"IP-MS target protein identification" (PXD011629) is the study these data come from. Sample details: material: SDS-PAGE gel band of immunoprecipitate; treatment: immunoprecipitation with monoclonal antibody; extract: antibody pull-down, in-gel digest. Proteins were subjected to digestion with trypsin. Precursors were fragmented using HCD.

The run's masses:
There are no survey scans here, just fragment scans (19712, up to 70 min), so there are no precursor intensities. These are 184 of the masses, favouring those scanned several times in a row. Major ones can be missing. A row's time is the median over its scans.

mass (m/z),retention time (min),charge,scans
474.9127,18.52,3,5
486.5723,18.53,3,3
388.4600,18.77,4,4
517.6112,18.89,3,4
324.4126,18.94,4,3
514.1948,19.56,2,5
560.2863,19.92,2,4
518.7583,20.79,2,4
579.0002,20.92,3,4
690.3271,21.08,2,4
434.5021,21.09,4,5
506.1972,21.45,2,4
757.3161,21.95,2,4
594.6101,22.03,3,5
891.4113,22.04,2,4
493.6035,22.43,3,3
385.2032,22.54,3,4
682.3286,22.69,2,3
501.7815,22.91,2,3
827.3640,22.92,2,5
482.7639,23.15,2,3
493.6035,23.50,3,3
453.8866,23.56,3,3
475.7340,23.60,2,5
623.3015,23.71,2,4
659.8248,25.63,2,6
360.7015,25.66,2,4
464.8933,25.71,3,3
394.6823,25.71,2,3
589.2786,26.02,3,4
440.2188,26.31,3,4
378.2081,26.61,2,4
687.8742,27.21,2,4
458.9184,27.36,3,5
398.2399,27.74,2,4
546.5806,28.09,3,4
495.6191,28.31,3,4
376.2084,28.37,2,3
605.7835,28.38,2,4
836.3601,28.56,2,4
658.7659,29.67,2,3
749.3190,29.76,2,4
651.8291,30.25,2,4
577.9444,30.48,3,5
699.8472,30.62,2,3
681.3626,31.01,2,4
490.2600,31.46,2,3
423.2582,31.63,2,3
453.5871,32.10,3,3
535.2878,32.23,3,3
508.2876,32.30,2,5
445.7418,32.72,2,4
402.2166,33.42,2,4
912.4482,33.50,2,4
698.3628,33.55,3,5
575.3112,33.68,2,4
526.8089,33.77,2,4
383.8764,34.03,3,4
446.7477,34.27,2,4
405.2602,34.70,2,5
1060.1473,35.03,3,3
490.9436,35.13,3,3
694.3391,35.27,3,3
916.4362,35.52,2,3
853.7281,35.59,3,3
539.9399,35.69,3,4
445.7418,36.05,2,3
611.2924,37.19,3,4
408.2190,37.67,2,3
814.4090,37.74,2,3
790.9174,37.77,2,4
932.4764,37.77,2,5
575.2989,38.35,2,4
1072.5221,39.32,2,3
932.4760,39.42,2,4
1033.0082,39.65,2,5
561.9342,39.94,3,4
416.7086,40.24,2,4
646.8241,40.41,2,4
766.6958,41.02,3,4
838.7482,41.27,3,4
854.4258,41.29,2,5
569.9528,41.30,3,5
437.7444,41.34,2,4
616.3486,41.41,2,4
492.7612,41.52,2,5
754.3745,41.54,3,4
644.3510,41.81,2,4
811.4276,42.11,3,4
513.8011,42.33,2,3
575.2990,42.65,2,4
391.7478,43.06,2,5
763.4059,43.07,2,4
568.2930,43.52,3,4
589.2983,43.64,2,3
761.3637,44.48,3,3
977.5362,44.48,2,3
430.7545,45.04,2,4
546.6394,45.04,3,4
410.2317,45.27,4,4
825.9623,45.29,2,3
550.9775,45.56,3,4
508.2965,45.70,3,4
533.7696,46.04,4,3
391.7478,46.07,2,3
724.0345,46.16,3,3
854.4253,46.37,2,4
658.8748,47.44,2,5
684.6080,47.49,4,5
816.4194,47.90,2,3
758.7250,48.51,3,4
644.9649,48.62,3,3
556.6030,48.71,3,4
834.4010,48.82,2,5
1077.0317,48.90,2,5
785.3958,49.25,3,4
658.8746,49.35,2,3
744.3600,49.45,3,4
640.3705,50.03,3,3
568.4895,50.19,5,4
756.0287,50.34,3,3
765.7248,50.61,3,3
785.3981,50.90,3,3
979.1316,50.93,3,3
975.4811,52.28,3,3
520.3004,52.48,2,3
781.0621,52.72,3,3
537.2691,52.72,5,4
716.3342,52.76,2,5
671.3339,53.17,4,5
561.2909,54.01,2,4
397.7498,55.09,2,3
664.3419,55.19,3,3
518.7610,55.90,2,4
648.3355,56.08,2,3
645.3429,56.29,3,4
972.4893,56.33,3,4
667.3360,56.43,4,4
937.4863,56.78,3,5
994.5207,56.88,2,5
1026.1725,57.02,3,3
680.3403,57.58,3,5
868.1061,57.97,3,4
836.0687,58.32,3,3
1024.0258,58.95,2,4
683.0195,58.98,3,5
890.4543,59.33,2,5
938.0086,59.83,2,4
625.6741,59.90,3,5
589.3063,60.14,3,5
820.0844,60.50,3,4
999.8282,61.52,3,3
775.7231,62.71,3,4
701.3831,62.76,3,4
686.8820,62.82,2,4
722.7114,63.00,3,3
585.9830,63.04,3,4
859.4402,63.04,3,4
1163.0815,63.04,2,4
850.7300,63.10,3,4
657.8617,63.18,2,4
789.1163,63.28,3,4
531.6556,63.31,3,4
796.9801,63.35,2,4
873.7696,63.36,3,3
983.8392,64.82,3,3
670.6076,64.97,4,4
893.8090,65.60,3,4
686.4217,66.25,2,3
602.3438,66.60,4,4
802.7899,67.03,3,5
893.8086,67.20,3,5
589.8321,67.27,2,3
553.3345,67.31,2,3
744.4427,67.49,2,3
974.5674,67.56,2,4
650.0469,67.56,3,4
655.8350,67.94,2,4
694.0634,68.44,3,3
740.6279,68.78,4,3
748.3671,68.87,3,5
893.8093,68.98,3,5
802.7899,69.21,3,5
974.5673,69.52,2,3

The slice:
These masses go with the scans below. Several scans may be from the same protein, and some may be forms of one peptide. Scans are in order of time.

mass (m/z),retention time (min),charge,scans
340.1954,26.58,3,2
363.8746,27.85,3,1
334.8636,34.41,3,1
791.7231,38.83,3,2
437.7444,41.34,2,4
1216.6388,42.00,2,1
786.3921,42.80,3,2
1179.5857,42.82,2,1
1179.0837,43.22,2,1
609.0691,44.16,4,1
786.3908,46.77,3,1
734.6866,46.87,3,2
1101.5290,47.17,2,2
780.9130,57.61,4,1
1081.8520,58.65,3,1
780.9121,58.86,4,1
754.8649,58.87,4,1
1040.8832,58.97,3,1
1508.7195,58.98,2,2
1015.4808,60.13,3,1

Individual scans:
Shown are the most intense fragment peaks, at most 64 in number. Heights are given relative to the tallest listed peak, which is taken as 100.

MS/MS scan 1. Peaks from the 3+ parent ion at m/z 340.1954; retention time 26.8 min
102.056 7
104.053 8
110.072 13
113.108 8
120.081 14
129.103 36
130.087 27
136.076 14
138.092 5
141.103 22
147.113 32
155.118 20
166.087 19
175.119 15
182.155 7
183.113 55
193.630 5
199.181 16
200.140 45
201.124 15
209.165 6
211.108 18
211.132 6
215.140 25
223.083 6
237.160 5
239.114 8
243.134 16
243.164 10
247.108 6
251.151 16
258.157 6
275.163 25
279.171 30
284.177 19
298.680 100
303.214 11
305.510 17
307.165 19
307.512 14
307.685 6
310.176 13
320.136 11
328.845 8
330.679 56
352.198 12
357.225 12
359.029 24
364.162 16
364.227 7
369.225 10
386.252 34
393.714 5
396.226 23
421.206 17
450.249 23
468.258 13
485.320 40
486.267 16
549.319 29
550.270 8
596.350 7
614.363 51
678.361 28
What each peak is:
  102.056 immonium E
  104.053 immonium M
  129.103 y1-H2O
  130.087 y1-NH3
  147.113 y1
  200.140 a2
  211.108 b2-NH3
  243.164 y4-CH4SO++
  275.163 y4++
  303.214 y2
  330.679 y5-H2O++
  364.227 y6-CH4SO++
  386.252 y3-CH4SO
  396.226 y6++
  450.249 y3
  485.320 y4-CH4SO
  549.319 y4
  614.363 y5-CH4SO
  678.361 y5
First choice: NLIEVM(ox)RK (99%)

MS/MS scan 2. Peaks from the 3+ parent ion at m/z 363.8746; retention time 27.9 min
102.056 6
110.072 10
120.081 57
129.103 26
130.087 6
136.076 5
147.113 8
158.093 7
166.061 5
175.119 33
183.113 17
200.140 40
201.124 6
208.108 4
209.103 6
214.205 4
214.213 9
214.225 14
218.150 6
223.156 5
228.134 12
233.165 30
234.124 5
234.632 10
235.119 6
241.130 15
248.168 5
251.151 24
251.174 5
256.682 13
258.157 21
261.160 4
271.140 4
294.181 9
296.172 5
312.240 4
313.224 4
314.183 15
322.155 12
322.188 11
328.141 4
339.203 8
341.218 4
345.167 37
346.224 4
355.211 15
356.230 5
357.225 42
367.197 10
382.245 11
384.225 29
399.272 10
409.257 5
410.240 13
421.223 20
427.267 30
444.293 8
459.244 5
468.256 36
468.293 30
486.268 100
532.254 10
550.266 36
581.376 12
What each peak is:
  102.056 immonium E
  158.093 y1-NH3
  175.119 y1
  183.113 b2-NH3
  200.140 b2
  258.157 y2-CH4SO
  296.172 b3-H2O
  314.183 b3
  322.155 y2
  341.218 int NLI
  356.230 int KNL
  357.225 y3-CH4SO
  399.272 a4
  409.257 b4-H2O
  410.240 b4-NH3
  421.223 y3
  427.267 b4
  486.268 y4-CH4SO
  532.254 y4-H2O
  550.266 y4
First choice: AKNLIEVM(ox)R (99%)

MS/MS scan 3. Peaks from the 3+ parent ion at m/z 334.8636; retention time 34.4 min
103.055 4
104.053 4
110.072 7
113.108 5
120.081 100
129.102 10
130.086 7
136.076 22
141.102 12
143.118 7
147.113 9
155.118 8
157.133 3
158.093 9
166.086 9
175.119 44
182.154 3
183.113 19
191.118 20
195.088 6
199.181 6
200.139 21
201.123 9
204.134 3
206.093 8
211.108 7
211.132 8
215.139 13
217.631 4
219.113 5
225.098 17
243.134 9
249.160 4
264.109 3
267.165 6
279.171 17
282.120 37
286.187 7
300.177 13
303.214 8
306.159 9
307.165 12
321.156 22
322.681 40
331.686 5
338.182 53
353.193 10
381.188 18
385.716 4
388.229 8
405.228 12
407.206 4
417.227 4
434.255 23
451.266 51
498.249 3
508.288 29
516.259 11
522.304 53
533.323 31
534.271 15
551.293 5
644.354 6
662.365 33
Compared with scan 1, this peptide measures about 16.00 Da lighter. Recurring here: scan 1's y1 and y2. Shifted by that mass, divided by the ion's charge: scan 1's y3 to 434.255, y4 to 533.323, y4++ to 267.165, y5 to 662.365, y6++ to 388.229.
What each peak is:
  104.053 immonium M
  129.102 y1-H2O
  130.086 y1-NH3
  147.113 y1
  200.139 a2
  211.108 b2-NH3
  217.631 y3++
  267.165 y4++
  286.187 y2-NH3
  303.214 y2
  322.681 y5-H2O++
  331.686 y5++
  388.229 y6++
  417.227 y3-NH3
  434.255 y3
  516.259 int EVMR
  533.323 y4
  644.354 y5-H2O
  662.365 y5
First choice: NLIEVMRK (99%)

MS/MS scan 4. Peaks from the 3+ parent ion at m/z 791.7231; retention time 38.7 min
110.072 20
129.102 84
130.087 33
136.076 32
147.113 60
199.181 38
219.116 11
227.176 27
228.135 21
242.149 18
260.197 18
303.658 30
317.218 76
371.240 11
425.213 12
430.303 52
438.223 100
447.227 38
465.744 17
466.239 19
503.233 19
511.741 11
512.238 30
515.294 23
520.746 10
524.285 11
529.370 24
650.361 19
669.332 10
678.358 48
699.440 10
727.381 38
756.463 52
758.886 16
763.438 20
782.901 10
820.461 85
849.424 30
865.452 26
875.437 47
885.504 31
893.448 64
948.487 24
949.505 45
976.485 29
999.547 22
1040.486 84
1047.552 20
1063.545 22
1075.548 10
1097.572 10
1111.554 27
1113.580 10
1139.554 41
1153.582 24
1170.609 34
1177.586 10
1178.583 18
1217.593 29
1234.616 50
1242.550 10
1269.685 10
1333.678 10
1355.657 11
What each peak is:
  129.102 y1-H2O
  130.087 y1-NH3
  136.076 immonium Y
  147.113 y1
  260.197 y2
  317.218 y3
  371.240 b3
  430.303 y4
  438.223 b8-H2O++
  447.227 b8++
  511.741 b9-H2O++
  515.294 b5
  520.746 b9++
  529.370 y5
  650.361 a6
  678.358 b6
  699.440 y7-CH4SO
  756.463 y8-CH4SO
  763.438 y7
  820.461 y8
  865.452 a8
  875.437 b8-H2O
  885.504 y9-CH4SO
  893.448 b8
  949.505 y9
  976.485 b9-CH4SO
  999.547 y10-CH4SO
  1040.486 b9
  1063.545 y10
  1075.548 b10-CH4SO
  1111.554 a10
  1139.554 b10
  1170.609 y12-CH4SO
  1177.586 y11
  1217.593 y12-NH3
  1234.616 y12
  1269.685 y13-CH4SO
  1333.678 y13
First choice: RLTGSYNTM(ox)VGNNEGSM(ox)VLGLK (90%); alternatively RLTGSYNTM(ox)VGNNEGSM(ox)VLGIK (10%)

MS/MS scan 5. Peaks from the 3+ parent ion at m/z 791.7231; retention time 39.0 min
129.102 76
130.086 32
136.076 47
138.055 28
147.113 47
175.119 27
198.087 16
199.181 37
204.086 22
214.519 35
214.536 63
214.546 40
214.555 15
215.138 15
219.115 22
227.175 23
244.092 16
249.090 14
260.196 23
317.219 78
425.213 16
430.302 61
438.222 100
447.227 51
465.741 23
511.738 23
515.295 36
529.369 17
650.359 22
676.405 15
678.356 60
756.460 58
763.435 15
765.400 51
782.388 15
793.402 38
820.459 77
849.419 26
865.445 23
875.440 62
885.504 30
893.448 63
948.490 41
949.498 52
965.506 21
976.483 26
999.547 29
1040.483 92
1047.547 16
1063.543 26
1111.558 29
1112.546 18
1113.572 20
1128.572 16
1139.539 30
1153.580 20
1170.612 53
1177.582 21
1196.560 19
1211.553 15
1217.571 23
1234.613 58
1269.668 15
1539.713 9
Same precursor as scan 4 and at about the same time. Recurring here: that scan's y4, y5, y7, y8, y9, y10, y11 and y12.
What each peak is:
  129.102 y1-H2O
  130.086 y1-NH3
  136.076 immonium Y
  147.113 y1
  215.138 int LT
  244.092 int NE
  249.090 int TM(ox)
  260.196 y2
  317.219 y3
  430.302 y4
  438.222 b8-H2O++
  447.227 b8++
  511.738 b9-H2O++
  515.295 b5
  529.369 y5
  650.359 a6
  676.405 y6
  678.356 b6
  756.460 y8-CH4SO
  763.435 y7
  820.459 y8
  875.440 b8-H2O
  885.504 y9-CH4SO
  893.448 b8
  949.498 y9
  976.483 b9-CH4SO
  999.547 y10-CH4SO
  1040.483 b9
  1063.543 y10
  1111.558 a10
  1139.539 b10
  1170.612 y12-CH4SO
  1177.582 y11
  1196.560 b11
  1217.571 y12-NH3
  1234.613 y12
First choice: RLTGSYNTM(ox)VGNNEGSM(ox)VLGLK (90%); alternatively RLTGSYNTM(ox)VGNNEGSM(ox)VLGIK (10%)

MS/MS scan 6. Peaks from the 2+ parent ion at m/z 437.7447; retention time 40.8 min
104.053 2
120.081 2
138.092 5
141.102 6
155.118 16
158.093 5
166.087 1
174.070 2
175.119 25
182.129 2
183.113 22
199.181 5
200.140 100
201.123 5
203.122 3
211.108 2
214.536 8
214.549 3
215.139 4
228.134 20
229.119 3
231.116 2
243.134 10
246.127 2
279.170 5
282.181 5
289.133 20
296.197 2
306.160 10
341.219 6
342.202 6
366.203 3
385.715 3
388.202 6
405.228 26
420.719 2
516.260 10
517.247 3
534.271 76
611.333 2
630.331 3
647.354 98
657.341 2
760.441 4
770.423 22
Compared with scan 3, this peptide measures about 128.09 Da lighter. Shifted by that mass: that scan's y2 to 175.119 (y1 here), y3 to 306.160 (y2 here), y4 to 405.228 (y3 here), y5 to 534.271 (y4 here).
What each peak is:
  104.053 immonium M
  158.093 y1-NH3
  175.119 y1
  200.140 a2
  201.123 int EV-CO
  203.122 int VM-CO
  211.108 b2-NH3
  215.139 int IE-CO
  228.134 b2
  229.119 int EV
  231.116 int VM
  243.134 int IE
  289.133 y2-NH3
  306.160 y2
  341.219 b3
  342.202 int IEV
  388.202 y3-NH3
  405.228 y3
  516.260 y4-H2O
  517.247 y4-NH3
  534.271 y4
  630.331 y5-NH3
  647.354 y5
  760.441 y6
First choice: NLIEVMR (99%)

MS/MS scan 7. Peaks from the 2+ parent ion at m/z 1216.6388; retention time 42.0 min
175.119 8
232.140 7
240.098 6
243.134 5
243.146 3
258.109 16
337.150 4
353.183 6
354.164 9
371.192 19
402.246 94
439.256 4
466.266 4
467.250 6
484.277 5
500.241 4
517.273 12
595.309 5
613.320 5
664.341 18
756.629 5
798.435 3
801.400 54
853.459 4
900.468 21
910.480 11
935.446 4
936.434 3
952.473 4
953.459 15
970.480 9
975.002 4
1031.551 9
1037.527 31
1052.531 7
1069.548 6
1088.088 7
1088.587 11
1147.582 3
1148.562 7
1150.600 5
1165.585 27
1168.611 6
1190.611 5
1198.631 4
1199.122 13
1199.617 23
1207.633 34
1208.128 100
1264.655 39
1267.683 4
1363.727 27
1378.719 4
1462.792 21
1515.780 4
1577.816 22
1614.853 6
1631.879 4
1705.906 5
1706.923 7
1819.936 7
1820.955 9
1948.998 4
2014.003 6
What each peak is:
  175.119 y1
  232.140 y2
  240.098 b2-H2O
  243.134 int EI
  243.146 int NK
  258.109 b2
  353.183 b3-H2O
  354.164 b3-NH3
  371.192 b3
  402.246 y4
  466.266 b4-H2O
  467.250 b4-NH3
  484.277 b4
  500.241 y5-NH3
  517.273 y5
  595.309 b5-H2O
  613.320 b5
  664.341 y6
  801.400 y7
  853.459 y15++
  900.468 y8
  910.480 y16++
  952.473 b8-H2O
  953.459 b8-NH3
  970.480 b8
  975.002 y17++
  1031.551 y18++
  1037.527 y9
  1052.531 b9-NH3
  1069.548 b9
  1088.088 y19++
  1088.587 y19++ isotope
  1147.582 y10-H2O
  1148.562 y10-NH3
  1150.600 b10-H2O
  1165.585 y10
  1168.611 b10
  1207.633 prec-H2O++
  1208.128 prec-NH3++
  1264.655 y11
  1267.683 b11
  1363.727 y12
  1378.719 b12-NH3
  1462.792 y13
  1515.780 b13-NH3
  1577.816 y14
  1614.853 b14-NH3
  1631.879 b14
  1705.906 y15
  1706.923 y15 isotope
  1948.998 y17
  2014.003 b17-NH3
First choice: QEILENKDVVVQHVHFDGLGR (99%)

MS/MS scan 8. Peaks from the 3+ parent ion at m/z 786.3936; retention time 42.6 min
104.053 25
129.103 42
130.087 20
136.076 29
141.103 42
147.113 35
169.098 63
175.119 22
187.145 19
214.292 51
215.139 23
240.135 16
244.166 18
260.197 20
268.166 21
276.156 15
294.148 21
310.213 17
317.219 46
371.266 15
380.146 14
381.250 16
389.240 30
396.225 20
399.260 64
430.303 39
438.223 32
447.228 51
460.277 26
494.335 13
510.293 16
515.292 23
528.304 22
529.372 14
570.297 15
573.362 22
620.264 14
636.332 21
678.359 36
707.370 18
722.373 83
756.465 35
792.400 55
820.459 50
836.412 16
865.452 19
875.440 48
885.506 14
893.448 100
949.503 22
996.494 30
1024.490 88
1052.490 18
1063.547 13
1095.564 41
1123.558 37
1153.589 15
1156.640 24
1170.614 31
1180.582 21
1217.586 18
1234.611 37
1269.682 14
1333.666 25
Relative to scan 4, the neutral mass is about 15.99 Da lighter. The peaks in common include that scan's y2, y3, y4, y5, y8, y9, y10 and y12. Moved by the same mass: scan 4's b9 to 1024.490, b10 to 1123.558.
What each peak is:
  104.053 immonium M
  129.103 y1-H2O
  130.087 y1-NH3
  136.076 immonium Y
  147.113 y1
  187.145 int LT-CO
  215.139 int LT
  260.197 y2
  317.219 y3
  430.303 y4
  438.223 b8-H2O++
  447.228 b8++
  515.292 b5
  529.372 y5
  678.359 b6
  756.465 y8-CH4SO
  792.400 b7
  820.459 y8
  865.452 a8
  875.440 b8-H2O
  885.506 y9-CH4SO
  893.448 b8
  949.503 y9
  996.494 a9
  1024.490 b9
  1063.547 y10
  1095.564 a10
  1123.558 b10
  1170.614 y12-CH4SO
  1180.582 b11
  1217.586 y12-NH3
  1234.611 y12
  1269.682 y13-CH4SO
First choice: RLTGSYNTMVGNNEGSM(ox)VLGLK (90%); alternatively RLTGSYNTMVGNNEGSM(ox)VLGIK (10%)

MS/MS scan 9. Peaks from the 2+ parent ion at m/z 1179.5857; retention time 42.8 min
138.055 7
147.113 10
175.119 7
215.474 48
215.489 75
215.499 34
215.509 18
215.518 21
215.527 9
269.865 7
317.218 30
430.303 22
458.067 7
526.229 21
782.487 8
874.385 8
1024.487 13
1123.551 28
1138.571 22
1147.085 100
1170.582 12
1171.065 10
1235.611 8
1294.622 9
What each peak is:
  147.113 y1
  317.218 y3
  430.303 y4
  1024.487 b9
  1123.551 b10
  1147.085 prec-CH4SO++
  1294.622 b12
First choice: RLTGSYNTMVGNNEGSM(ox)VLGLK at M+1 (85%); alternatively RLTGSYNTMVGNNEGSM(ox)VLGIK at M+1 (5%)

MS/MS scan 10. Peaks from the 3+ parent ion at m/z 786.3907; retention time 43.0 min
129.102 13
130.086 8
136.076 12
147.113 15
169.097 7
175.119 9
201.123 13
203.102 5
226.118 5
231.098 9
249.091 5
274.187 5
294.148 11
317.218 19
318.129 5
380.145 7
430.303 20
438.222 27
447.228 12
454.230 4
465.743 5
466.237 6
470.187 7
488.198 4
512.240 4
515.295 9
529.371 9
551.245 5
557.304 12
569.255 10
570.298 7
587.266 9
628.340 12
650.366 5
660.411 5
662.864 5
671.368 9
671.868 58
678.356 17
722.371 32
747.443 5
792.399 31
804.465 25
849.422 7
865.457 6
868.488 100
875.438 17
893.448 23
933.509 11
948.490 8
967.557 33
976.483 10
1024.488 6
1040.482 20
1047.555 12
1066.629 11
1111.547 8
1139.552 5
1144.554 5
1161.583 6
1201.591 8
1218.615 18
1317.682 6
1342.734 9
Same precursor as scan 8 and at about the same time. A modification may sit on another residue here, which would move the fragments between the two sites. The peaks in common include scan 8's b6, b7, b8, b8++, y1, y3, y4 and y5.
What each peak is:
  129.102 y1-H2O
  130.086 y1-NH3
  136.076 immonium Y
  147.113 y1
  249.091 int TM(ox)
  317.218 y3
  430.303 y4
  438.222 b8-H2O++
  447.228 b8++
  515.295 b5
  529.371 y5
  650.366 a6
  660.411 y6
  678.356 b6
  747.443 y7
  792.399 b7
  804.465 y8
  865.457 a8
  875.438 b8-H2O
  893.448 b8
  933.509 y9
  976.483 b9-CH4SO
  1040.482 b9
  1047.555 y10
  1139.552 b10
  1161.583 y11
  1201.591 y12-NH3
  1218.615 y12
  1317.682 y13
First choice: RLTGSYNTM(ox)VGNNEGSMVLGLK (90%); alternatively RLTGSYNTM(ox)VGNNEGSMVLGIK (10%)

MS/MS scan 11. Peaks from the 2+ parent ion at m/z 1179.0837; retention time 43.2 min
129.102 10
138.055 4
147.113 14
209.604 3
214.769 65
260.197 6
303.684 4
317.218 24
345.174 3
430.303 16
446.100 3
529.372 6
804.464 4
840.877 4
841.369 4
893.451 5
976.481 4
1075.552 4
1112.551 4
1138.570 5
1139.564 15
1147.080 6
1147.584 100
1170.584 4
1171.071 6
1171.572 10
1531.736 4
Same neutral mass as scan 10, at another charge and at about the same time. Shared peaks include scan 10's b8, y1, y3, y4, y5 and y8.
What each peak is:
  129.102 y1-H2O
  147.113 y1
  260.197 y2
  317.218 y3
  430.303 y4
  529.372 y5
  804.464 y8
  893.451 b8
  976.481 b9-CH4SO
  1075.552 b10-CH4SO
  1147.080 prec-CH4SO++
First choice: RLTGSYNTM(ox)VGNNEGSMVLGLK (80%); alternatively RLTGSYNTM(ox)VGNNEGSMVLGIK (5%)

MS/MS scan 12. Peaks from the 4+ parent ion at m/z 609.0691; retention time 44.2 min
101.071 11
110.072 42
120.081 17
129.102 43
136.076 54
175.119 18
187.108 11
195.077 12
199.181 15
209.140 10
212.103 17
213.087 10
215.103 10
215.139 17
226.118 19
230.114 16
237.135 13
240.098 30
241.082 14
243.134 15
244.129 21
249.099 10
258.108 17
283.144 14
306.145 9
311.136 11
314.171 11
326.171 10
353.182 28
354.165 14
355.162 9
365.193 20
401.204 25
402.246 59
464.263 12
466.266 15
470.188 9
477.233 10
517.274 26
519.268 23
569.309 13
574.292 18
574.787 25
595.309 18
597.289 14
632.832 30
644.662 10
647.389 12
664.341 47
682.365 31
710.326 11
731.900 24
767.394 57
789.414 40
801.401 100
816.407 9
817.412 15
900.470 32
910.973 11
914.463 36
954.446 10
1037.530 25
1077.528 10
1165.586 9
Against scan 7, this peptide measures about 0.98 Da heavier. The peaks in common include that scan's y1, y4, y5, y6, y7, y8, y9 and y10. Shifted by that mass, divided by the ion's charge: scan 7's y16++ to 910.973.
What each peak is:
  101.071 a1
  110.072 immonium H
  120.081 immonium F
  175.119 y1
  187.108 int DV-CO
  209.140 int HV-CO
  215.103 int DV
  215.139 int EI-CO
  230.114 a2
  237.135 int HV
  240.098 b2-H2O
  241.082 b2-NH3
  243.134 int EI
  244.129 int N(deam)K
  258.108 b2
  314.171 int DVV
  353.182 b3-H2O
  354.165 b3-NH3
  365.193 int VQH
  401.204 y7++
  402.246 y4
  464.263 int VVQH
  466.266 b4-H2O
  477.233 b8-H2O++
  517.274 y5
  519.268 y9++
  569.309 y15+++
  574.292 y10-H2O++
  574.787 y10-NH3++
  595.309 b5-H2O
  632.832 y11++
  664.341 y6
  682.365 y12++
  731.900 y13++
  767.394 b13++
  789.414 y14++
  801.401 y7
  900.470 y8
  910.973 y16++
  954.446 b8-NH3
  1037.530 y9
  1165.586 y10
First choice: QEILEN(deam)KDVVVQHVHFDGLGR (95%)

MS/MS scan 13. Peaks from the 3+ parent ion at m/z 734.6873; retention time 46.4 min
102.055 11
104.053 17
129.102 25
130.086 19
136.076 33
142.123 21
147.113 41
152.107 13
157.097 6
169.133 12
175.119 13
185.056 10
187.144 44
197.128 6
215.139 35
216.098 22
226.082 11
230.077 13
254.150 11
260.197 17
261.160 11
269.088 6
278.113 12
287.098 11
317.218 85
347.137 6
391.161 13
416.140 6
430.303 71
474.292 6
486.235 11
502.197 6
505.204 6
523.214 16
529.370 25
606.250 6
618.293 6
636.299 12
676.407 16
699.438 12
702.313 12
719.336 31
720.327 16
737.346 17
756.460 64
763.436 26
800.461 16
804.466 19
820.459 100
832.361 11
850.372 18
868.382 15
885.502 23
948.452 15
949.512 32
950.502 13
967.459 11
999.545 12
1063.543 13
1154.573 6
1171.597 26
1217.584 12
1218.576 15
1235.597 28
What each peak is:
  102.055 immonium E
  104.053 immonium M
  129.102 y1-H2O
  130.086 y1-NH3
  136.076 immonium Y
  147.113 y1
  157.097 int VG
  187.144 a2
  197.128 b2-H2O
  215.139 b2
  216.098 int NT
  230.077 int N(deam)N
  254.150 b3-H2O
  260.197 y2
  278.113 int YN
  287.098 int GN(deam)N
  317.218 y3
  347.137 int NTM
  416.140 int GN(deam)NE
  430.303 y4
  529.370 y5
  636.299 b6
  676.407 y6
  699.438 y7-CH4SO
  719.336 b7-H2O
  737.346 b7
  756.460 y8-CH4SO
  763.436 y7
  820.459 y8
  850.372 b8-H2O
  868.382 b8
  885.502 y9-CH4SO
  967.459 b9
  999.545 y10-CH4SO
  1063.543 y10
  1171.597 y12-CH4SO
  1217.584 y12-H2O
  1218.576 y12-NH3
  1235.597 y12
First choice: LTGSYNTMVGN(deam)NEGSM(ox)VLGIK (70%); alternatively LTGSYNTMVGNNEGSM(ox)VLGLK at M+1 (15%); alternatively LTGSYNTMVGNN(deam)EGSM(ox)VLGIK (5%)

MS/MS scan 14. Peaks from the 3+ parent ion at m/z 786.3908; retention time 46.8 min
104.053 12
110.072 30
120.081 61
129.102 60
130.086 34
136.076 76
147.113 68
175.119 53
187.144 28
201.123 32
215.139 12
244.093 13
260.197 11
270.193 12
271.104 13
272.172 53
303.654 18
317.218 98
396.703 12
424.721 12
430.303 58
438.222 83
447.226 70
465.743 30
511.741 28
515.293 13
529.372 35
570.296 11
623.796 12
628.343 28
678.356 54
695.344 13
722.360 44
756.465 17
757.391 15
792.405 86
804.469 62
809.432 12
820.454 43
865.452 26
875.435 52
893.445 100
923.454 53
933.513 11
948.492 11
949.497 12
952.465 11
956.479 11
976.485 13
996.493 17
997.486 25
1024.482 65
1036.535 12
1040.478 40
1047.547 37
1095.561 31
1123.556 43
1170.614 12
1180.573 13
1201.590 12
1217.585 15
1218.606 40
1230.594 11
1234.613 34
Same precursor as scan 10, but 4 min later. A modification may sit on another residue here, which would move the fragments between the two sites. Shared peaks include scan 10's b6, b7, b8, b8++, y1, y3, y4 and y5.
What each peak is:
  104.053 immonium M
  129.102 y1-H2O
  130.086 y1-NH3
  136.076 immonium Y
  147.113 y1
  187.144 int LT-CO
  215.139 int LT
  244.093 int NE
  260.197 y2
  270.193 b2
  317.218 y3
  396.703 b7++
  430.303 y4
  438.222 b8-H2O++
  447.226 b8++
  515.293 b5
  529.372 y5
  678.356 b6
  756.465 y8-CH4SO
  792.405 b7
  820.454 y8
  865.452 a8
  875.435 b8-H2O
  893.445 b8
  949.497 y9
  996.493 a9
  1024.482 b9
  1040.478 b20-H2O++
  1095.561 a10
  1123.556 b10
  1170.614 y12-CH4SO
  1180.573 b11
  1217.585 y12-NH3
  1234.613 y12
First choice: RLTGSYNTMVGNNEGSM(ox)VLGLK (90%); alternatively RLTGSYNTMVGNNEGSM(ox)VLGIK (10%)

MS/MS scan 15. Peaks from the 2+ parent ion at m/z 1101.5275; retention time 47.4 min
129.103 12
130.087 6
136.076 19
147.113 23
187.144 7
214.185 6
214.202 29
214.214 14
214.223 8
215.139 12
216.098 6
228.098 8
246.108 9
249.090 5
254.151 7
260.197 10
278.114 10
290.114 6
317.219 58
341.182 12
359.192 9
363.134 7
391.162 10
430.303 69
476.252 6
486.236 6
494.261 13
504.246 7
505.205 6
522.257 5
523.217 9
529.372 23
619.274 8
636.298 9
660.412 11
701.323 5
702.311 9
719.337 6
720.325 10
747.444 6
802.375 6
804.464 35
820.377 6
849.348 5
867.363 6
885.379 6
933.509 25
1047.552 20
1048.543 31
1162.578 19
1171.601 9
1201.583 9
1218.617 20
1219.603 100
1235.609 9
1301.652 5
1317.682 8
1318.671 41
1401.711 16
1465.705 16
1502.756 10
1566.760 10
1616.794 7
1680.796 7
Against scan 10, the neutral mass is about 155.11 Da lighter. The peaks in common include that scan's y1, y3, y4, y5, y6, y7, y8 and y9. Shifted by that mass: that scan's y13 to 1162.578 (y11 here).
What each peak is:
  129.103 y1-H2O
  130.087 y1-NH3
  136.076 immonium Y
  147.113 y1
  187.144 a2
  215.139 b2
  216.098 int NT
  228.098 int TGS-H2O
  246.108 int TGS
  249.090 int TM(ox)
  254.151 b3-H2O
  260.197 y2
  278.114 int YN
  317.219 y3
  341.182 b4-H2O
  359.192 b4
  363.134 int NTM(ox)
  430.303 y4
  494.261 a5
  504.246 b5-H2O
  522.257 b5
  529.372 y5
  619.274 b6-NH3
  636.298 b6
  660.412 y6
  719.337 b7-H2O
  720.325 b7-NH3
  747.444 y7
  804.464 y8
  867.363 b8-NH3
  933.509 y9
  1048.543 y10
  1162.578 y11
  1201.583 y12-H2O
  1219.603 y12
  1301.652 y13-NH3
  1318.671 y13
  1401.711 y14-CH4SO
  1465.705 y14
  1502.756 y15-CH4SO
  1566.760 y15
  1616.794 y16-CH4SO
  1680.796 y16
First choice: LTGSYNTM(ox)VGNN(deam)EGSMVLGLK (75%); alternatively LTGSYNTM(ox)VGN(deam)NEGSMVLGIK (15%)

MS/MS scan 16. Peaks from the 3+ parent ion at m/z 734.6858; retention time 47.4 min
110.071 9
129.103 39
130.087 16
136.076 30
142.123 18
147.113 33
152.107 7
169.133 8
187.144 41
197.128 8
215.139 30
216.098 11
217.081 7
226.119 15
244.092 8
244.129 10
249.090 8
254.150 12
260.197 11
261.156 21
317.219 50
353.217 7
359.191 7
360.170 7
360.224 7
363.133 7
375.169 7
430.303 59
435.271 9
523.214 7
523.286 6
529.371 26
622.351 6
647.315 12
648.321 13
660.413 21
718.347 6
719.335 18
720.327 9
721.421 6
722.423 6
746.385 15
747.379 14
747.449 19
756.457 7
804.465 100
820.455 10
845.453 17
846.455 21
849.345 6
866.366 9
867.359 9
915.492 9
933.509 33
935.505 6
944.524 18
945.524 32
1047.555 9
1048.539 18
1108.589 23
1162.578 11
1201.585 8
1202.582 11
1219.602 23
Relative to scan 10, this peptide measures about 155.11 Da lighter. The peaks in common include that scan's y1, y3, y4, y5, y6, y7, y8 and y9. Moved by the same mass: that scan's y13 to 1162.578 (y11 here).
What each peak is:
  129.103 y1-H2O
  130.087 y1-NH3
  136.076 immonium Y
  147.113 y1
  187.144 a2
  197.128 b2-H2O
  215.139 b2
  216.098 int NT
  249.090 int TM(ox)
  254.150 b3-H2O
  260.197 y2
  317.219 y3
  359.191 b4
  363.133 int NTM(ox)
  375.169 int GSMV
  430.303 y4
  529.371 y5
  660.413 y6
  719.335 b7-H2O
  720.327 b7-NH3
  747.449 y7
  804.465 y8
  866.366 b8-H2O
  867.359 b8-NH3
  915.492 y9-H2O
  933.509 y9
  1048.539 y10
  1162.578 y11
  1201.585 y12-H2O
  1202.582 y12-NH3
  1219.602 y12
First choice: LTGSYNTM(ox)VGNN(deam)EGSMVLGLK (90%); alternatively LTGSYNTM(ox)VGNN(deam)EGSMVLGIK (5%)

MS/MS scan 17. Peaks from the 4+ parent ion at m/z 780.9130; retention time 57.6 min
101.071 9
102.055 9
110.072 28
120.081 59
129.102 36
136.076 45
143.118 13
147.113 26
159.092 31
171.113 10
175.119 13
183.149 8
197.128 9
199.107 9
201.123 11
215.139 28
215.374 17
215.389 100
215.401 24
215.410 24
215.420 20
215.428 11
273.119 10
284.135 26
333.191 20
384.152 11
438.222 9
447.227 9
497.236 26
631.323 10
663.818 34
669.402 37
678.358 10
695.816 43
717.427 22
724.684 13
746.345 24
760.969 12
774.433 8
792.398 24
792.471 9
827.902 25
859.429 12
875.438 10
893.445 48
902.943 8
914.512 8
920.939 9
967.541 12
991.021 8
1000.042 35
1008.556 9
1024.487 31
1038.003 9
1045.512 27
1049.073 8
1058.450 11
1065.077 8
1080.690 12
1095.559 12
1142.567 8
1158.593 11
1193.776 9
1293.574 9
Relative to scan 4, this peptide measures about 747.48 Da heavier. The peaks in common include scan 4's b6, b8 and b8++.
What each peak is:
  102.055 immonium E
  136.076 immonium Y
  175.119 y1
  438.222 b8-H2O++
  447.227 b8++
  669.402 y6
  678.358 b6
  792.398 b7
  792.471 y15++
  875.438 b8-H2O
  893.445 b8
  991.021 y19-NH3++
  1024.487 b9
  1049.073 y20++
  1080.690 y10
  1193.776 y11
First choice: RLTGSYNTMVGNNEGSM(ox)VLGLKLPNLLGR (90%)

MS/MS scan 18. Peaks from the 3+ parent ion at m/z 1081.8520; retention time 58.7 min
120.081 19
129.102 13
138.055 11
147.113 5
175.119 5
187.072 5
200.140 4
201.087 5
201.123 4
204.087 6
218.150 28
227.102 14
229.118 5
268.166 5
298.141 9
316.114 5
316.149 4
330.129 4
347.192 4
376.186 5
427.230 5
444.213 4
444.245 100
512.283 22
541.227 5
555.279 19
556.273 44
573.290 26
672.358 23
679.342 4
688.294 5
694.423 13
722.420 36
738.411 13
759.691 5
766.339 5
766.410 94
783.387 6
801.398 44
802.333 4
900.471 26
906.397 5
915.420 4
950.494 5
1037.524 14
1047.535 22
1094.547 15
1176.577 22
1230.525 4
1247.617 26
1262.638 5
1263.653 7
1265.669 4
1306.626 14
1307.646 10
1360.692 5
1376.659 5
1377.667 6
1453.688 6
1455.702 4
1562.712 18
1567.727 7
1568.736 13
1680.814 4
What each peak is:
  120.081 immonium F
  129.102 y1-H2O
  147.113 y1
  187.072 int GE
  200.140 y2-H2O
  201.087 int EA
  201.123 y2-NH3
  218.150 y2
  227.102 int EP
  229.118 int VE
  298.141 int PEA
  316.114 int GEE
  330.129 int EEA
  347.192 y3
  376.186 int EFV
  444.245 y4
  541.227 int PSSGPD
  555.279 y5-H2O
  573.290 y5
  672.358 y6
  783.387 y7-H2O
  801.398 y7
  900.471 y8
  1047.535 y9
  1176.577 y10
  1247.617 y11
  1307.646 b13
  1376.659 y12
  1377.667 y12 isotope
  1562.712 y14
First choice: ARSLEPLPSSGPDFGGLGEEAEFVEVEPEAK (90%)

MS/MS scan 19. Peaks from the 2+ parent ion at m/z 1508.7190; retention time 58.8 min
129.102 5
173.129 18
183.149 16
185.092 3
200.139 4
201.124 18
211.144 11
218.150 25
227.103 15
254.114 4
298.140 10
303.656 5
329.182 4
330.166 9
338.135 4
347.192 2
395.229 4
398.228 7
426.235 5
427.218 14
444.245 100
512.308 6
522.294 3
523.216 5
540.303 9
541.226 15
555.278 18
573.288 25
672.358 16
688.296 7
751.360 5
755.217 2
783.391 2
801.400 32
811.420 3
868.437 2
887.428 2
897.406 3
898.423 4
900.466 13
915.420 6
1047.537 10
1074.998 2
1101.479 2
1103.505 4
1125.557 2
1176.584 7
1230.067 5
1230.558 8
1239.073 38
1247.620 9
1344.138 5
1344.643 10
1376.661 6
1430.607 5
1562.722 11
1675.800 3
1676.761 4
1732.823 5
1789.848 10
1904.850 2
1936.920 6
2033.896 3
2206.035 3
Relative to scan 18, the neutral mass is about 227.11 Da lighter. Recurring here: scan 18's y6, y7, y8, y9, y10, y11, y12 and y14.
What each peak is:
  129.102 y1-H2O
  173.129 a2
  183.149 int PL-CO
  185.092 int PS
  200.139 y2-H2O
  201.124 b2
  211.144 int PL
  218.150 y2
  227.103 int EP
  298.140 int PEA
  329.182 y3-H2O
  330.166 b3
  347.192 y3
  395.229 int PLPS
  426.235 y4-H2O
  427.218 b4
  444.245 y4
  512.308 a5
  522.294 b5-H2O
  540.303 b5
  541.226 int PSSGPD
  555.278 y5-H2O
  573.288 y5
  672.358 y6
  783.391 y7-H2O
  801.400 y7
  811.420 b8
  868.437 b9
  900.466 y8
  1047.537 y9
  1074.998 y20++
  1103.505 y21++
  1176.584 y10
  1230.067 y24-H2O++
  1230.558 y24-NH3++
  1239.073 y24++
  1247.620 y11
  1344.138 y26++
  1344.643 y26++ isotope
  1376.661 y12
  1562.722 y14
  1675.800 y15
  1732.823 y16
  1789.848 y17
  1936.920 y18
  2206.035 y21
First choice: SLEPLPSSGPDFGGLGEEAEFVEVEPEAK (99%)

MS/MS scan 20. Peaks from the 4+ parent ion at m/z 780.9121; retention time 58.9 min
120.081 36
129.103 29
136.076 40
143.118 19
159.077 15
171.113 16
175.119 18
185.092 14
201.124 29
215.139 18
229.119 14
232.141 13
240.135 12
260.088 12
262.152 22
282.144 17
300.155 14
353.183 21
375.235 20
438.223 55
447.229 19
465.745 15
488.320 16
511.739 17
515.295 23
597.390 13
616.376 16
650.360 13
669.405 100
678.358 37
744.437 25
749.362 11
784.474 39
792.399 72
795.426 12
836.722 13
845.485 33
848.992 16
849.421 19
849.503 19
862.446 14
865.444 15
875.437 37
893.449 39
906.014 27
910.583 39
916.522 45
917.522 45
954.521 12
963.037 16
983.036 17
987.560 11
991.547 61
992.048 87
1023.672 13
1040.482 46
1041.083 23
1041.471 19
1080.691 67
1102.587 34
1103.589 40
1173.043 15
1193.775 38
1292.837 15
Same precursor as scan 17. A modification may sit on another residue here, which would move the fragments between the two sites. Shared peaks include scan 17's b6, b7, b8, b8++, y1, y6, y10 and y11.
What each peak is:
  136.076 immonium Y
  143.118 int LG-CO
  159.077 int TG
  171.113 int LG
  175.119 y1
  215.139 int LT
  232.141 y2
  438.223 b8-H2O++
  447.229 b8++
  511.739 b9-H2O++
  515.295 b5
  597.390 y11++
  650.360 a6
  669.405 y6
  678.358 b6
  784.474 y15++
  792.399 b7
  848.992 y16++
  875.437 b8-H2O
  893.449 b8
  906.014 y17++
  910.583 y8
  954.521 y18-NH3++
  963.037 y18++
  983.036 y19-NH3++
  991.547 y19++
  992.048 y19++ isotope
  1023.672 y9
  1040.482 b9
  1041.083 y20++
  1080.691 y10
  1193.775 y11
  1292.837 y12
First choice: RLTGSYNTM(ox)VGNNEGSMVLGLKLPNLLGR (99%)
Apparently also in the isolation window: EVAAFAQFGSDLDAATQQLLSR (3+), giving b2 229.119, y2 262.152, b3 300.155, y3 375.235, y4 488.320, y5 616.376, y6 744.437, y7 845.485, y8 916.522, y9 987.560, y10 1102.587

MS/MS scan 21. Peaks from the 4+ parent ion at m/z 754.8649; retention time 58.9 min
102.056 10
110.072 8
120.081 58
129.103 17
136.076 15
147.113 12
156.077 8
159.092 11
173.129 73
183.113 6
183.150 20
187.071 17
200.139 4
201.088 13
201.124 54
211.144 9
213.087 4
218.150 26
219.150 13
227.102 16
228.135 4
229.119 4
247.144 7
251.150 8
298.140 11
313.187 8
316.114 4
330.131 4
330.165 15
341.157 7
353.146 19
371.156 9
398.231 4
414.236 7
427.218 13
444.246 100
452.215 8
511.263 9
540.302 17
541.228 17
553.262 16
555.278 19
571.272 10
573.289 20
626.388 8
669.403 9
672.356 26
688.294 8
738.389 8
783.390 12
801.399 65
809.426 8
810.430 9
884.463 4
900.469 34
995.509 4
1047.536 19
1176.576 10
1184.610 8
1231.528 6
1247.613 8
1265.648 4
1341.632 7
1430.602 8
Same neutral mass as scan 19, at another charge and at about the same time. The peaks in common include that scan's y4, y5, y6, y7, y8, y9, y10 and y11.
What each peak is:
  102.056 immonium E
  120.081 immonium F
  129.103 y1-H2O
  147.113 y1
  173.129 a2
  183.113 b2-H2O
  183.150 int PL-CO
  187.071 int GE
  200.139 y2-H2O
  201.088 int EA
  201.124 b2
  211.144 int PL
  213.087 int PD
  218.150 y2
  219.150 int FV-CO
  227.102 int EP
  228.135 int GGL
  229.119 int VE
  247.144 int FV
  298.140 int PEA
  316.114 int GEE
  330.131 int EEA
  330.165 b3
  427.218 b4
  444.246 y4
  540.302 b5
  541.228 int PSSGPD
  555.278 y5-H2O
  573.289 y5
  672.356 y6
  783.390 y7-H2O
  801.399 y7
  900.469 y8
  1047.536 y9
  1176.576 y10
  1247.613 y11
  1341.632 b14
First choice: SLEPLPSSGPDFGGLGEEAEFVEVEPEAK (99%)

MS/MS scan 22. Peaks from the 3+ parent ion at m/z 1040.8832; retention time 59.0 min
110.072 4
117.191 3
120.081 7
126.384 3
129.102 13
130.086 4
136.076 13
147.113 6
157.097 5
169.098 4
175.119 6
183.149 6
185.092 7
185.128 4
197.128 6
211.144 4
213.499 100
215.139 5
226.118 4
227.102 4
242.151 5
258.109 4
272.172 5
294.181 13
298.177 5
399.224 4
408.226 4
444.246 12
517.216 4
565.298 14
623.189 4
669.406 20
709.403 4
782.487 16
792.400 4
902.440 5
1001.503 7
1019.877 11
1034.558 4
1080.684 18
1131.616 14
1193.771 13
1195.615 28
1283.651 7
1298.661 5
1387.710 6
What each peak is:
  136.076 immonium Y
  175.119 y1
  669.406 y6
  782.487 y7
  792.400 b7
  1080.684 y10
  1193.771 y11
First choice: RLTGSYNTM(ox)VGNNEGSMVLGLKLPNLLGR (40%); alternatively RLTGSYNTMVGNNEGSM(ox)VLGLKLPNLLGR (20%)
Apparently also in the isolation window: SPITGNDLSPPVSFNLM(ox)FK (2+), giving y1 147.113, b2 185.092, y2 294.181, b3 298.177, b4 399.224, y7 902.440, y10 1195.615

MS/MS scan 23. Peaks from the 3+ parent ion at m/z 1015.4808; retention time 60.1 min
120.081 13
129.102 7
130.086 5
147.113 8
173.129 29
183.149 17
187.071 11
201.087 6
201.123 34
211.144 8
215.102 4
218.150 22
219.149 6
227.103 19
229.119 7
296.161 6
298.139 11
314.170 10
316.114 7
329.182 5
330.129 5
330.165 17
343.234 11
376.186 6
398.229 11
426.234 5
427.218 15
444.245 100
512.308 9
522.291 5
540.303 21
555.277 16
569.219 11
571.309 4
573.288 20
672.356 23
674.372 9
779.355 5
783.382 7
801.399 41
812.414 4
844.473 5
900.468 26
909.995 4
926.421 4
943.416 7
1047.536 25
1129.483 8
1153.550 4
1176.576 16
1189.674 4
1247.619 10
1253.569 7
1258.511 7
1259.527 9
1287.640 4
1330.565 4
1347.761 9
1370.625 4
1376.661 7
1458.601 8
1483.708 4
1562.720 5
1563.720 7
What each peak is:
  120.081 immonium F
  129.102 y1-H2O
  130.086 y1-NH3
  147.113 y1
  173.129 a2
  183.149 int PL-CO
  187.071 int GE
  201.087 int EA
  201.123 b2
  211.144 int PL
  218.150 y2
  227.103 int EP
  229.119 int VE
  298.139 int PEA
  316.114 int GEE
  329.182 y3-H2O
  330.129 int EEA
  330.165 b3
  376.186 int EFV
  426.234 y4-H2O
  427.218 b4
  444.245 y4
  512.308 a5
  522.291 b5-H2O
  540.303 b5
  555.277 y5-H2O
  569.219 int PS(fo)SGPD
  573.288 y5
  672.356 y6
  783.382 y7-H2O
  801.399 y7
  900.468 y8
  1047.536 y9
  1176.576 y10
  1247.619 y11
  1376.661 y12
  1562.720 y14
  1563.720 y14 isotope
First choice: SLEPLPS(fo)SGPDFGGLGEEAEFVEVEPEAK (40%); alternatively SLEPLPSS(fo)GPDFGGLGEEAEFVEVEPEAK (40%)

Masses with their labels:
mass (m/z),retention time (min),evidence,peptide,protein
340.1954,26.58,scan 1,NLIEVM(ox)RK,SAMM50
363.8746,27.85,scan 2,AKNLIEVM(ox)R,SAMM50
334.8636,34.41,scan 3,NLIEVMRK,SAMM50
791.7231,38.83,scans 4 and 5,RLTGSYNTM(ox)VGNNEGSM(ox)VLGLK,SAMM50 (or a close relative)
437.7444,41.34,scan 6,NLIEVMR,SAMM50
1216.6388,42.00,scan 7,QEILENKDVVVQHVHFDGLGR,SAMM50
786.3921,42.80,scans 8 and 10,RLTGSYNTM(ox)VGNNEGSMVLGLK,SAMM50 (or a close relative)
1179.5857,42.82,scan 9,RLTGSYNTMVGNNEGSM(ox)VLGLK at M+1,SAMM50 (or a close relative)
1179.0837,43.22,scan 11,RLTGSYNTM(ox)VGNNEGSMVLGLK (I or L uncertain),SAMM50 (or a close relative)
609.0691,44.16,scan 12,QEILEN(deam)KDVVVQHVHFDGLGR,SAMM50
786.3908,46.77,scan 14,RLTGSYNTMVGNNEGSM(ox)VLGLK,SAMM50 (or a close relative)
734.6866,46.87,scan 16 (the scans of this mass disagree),LTGSYNTM(ox)VGNN(deam)EGSMVLGLK,SAMM50 (or a close relative)
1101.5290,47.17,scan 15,LTGSYNTM(ox)VGNN(deam)EGSMVLGLK (site uncertain),SAMM50 (or a close relative)
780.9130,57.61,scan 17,RLTGSYNTMVGNNEGSM(ox)VLGLKLPNLLGR,SAMM50
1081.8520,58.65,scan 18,ARSLEPLPSSGPDFGGLGEEAEFVEVEPEAK,SAMM50
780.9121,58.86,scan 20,RLTGSYNTM(ox)VGNNEGSMVLGLKLPNLLGR,SAMM50
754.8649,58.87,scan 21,SLEPLPSSGPDFGGLGEEAEFVEVEPEAK,SAMM50
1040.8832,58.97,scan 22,RLTGSYNTM(ox)VGNNEGSMVLGLKLPNLLGR (only a guess),"SAMM50, if the peptide is right"
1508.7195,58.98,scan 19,SLEPLPSSGPDFGGLGEEAEFVEVEPEAK,SAMM50
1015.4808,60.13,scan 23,SLEPLPS(fo)SGPDFGGLGEEAEFVEVEPEAK (site uncertain),SAMM50

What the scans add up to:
- Scans 1, 2, 3, 4, 5, 6, 7, 8, 9, 10, 11, 12, 13, 14, 15, 16, 17, 18, 19, 20, 21 and 23: 10 peptides of Sorting and assembly machinery component 50 homolog (SAMM50, Q9Y512, Homo sapiens). These scans cover residues 6-57, 73-82 and 127-155 of its 469 residues. 3 of the peptides could also come from a close relative. Scan 22 may belong here too.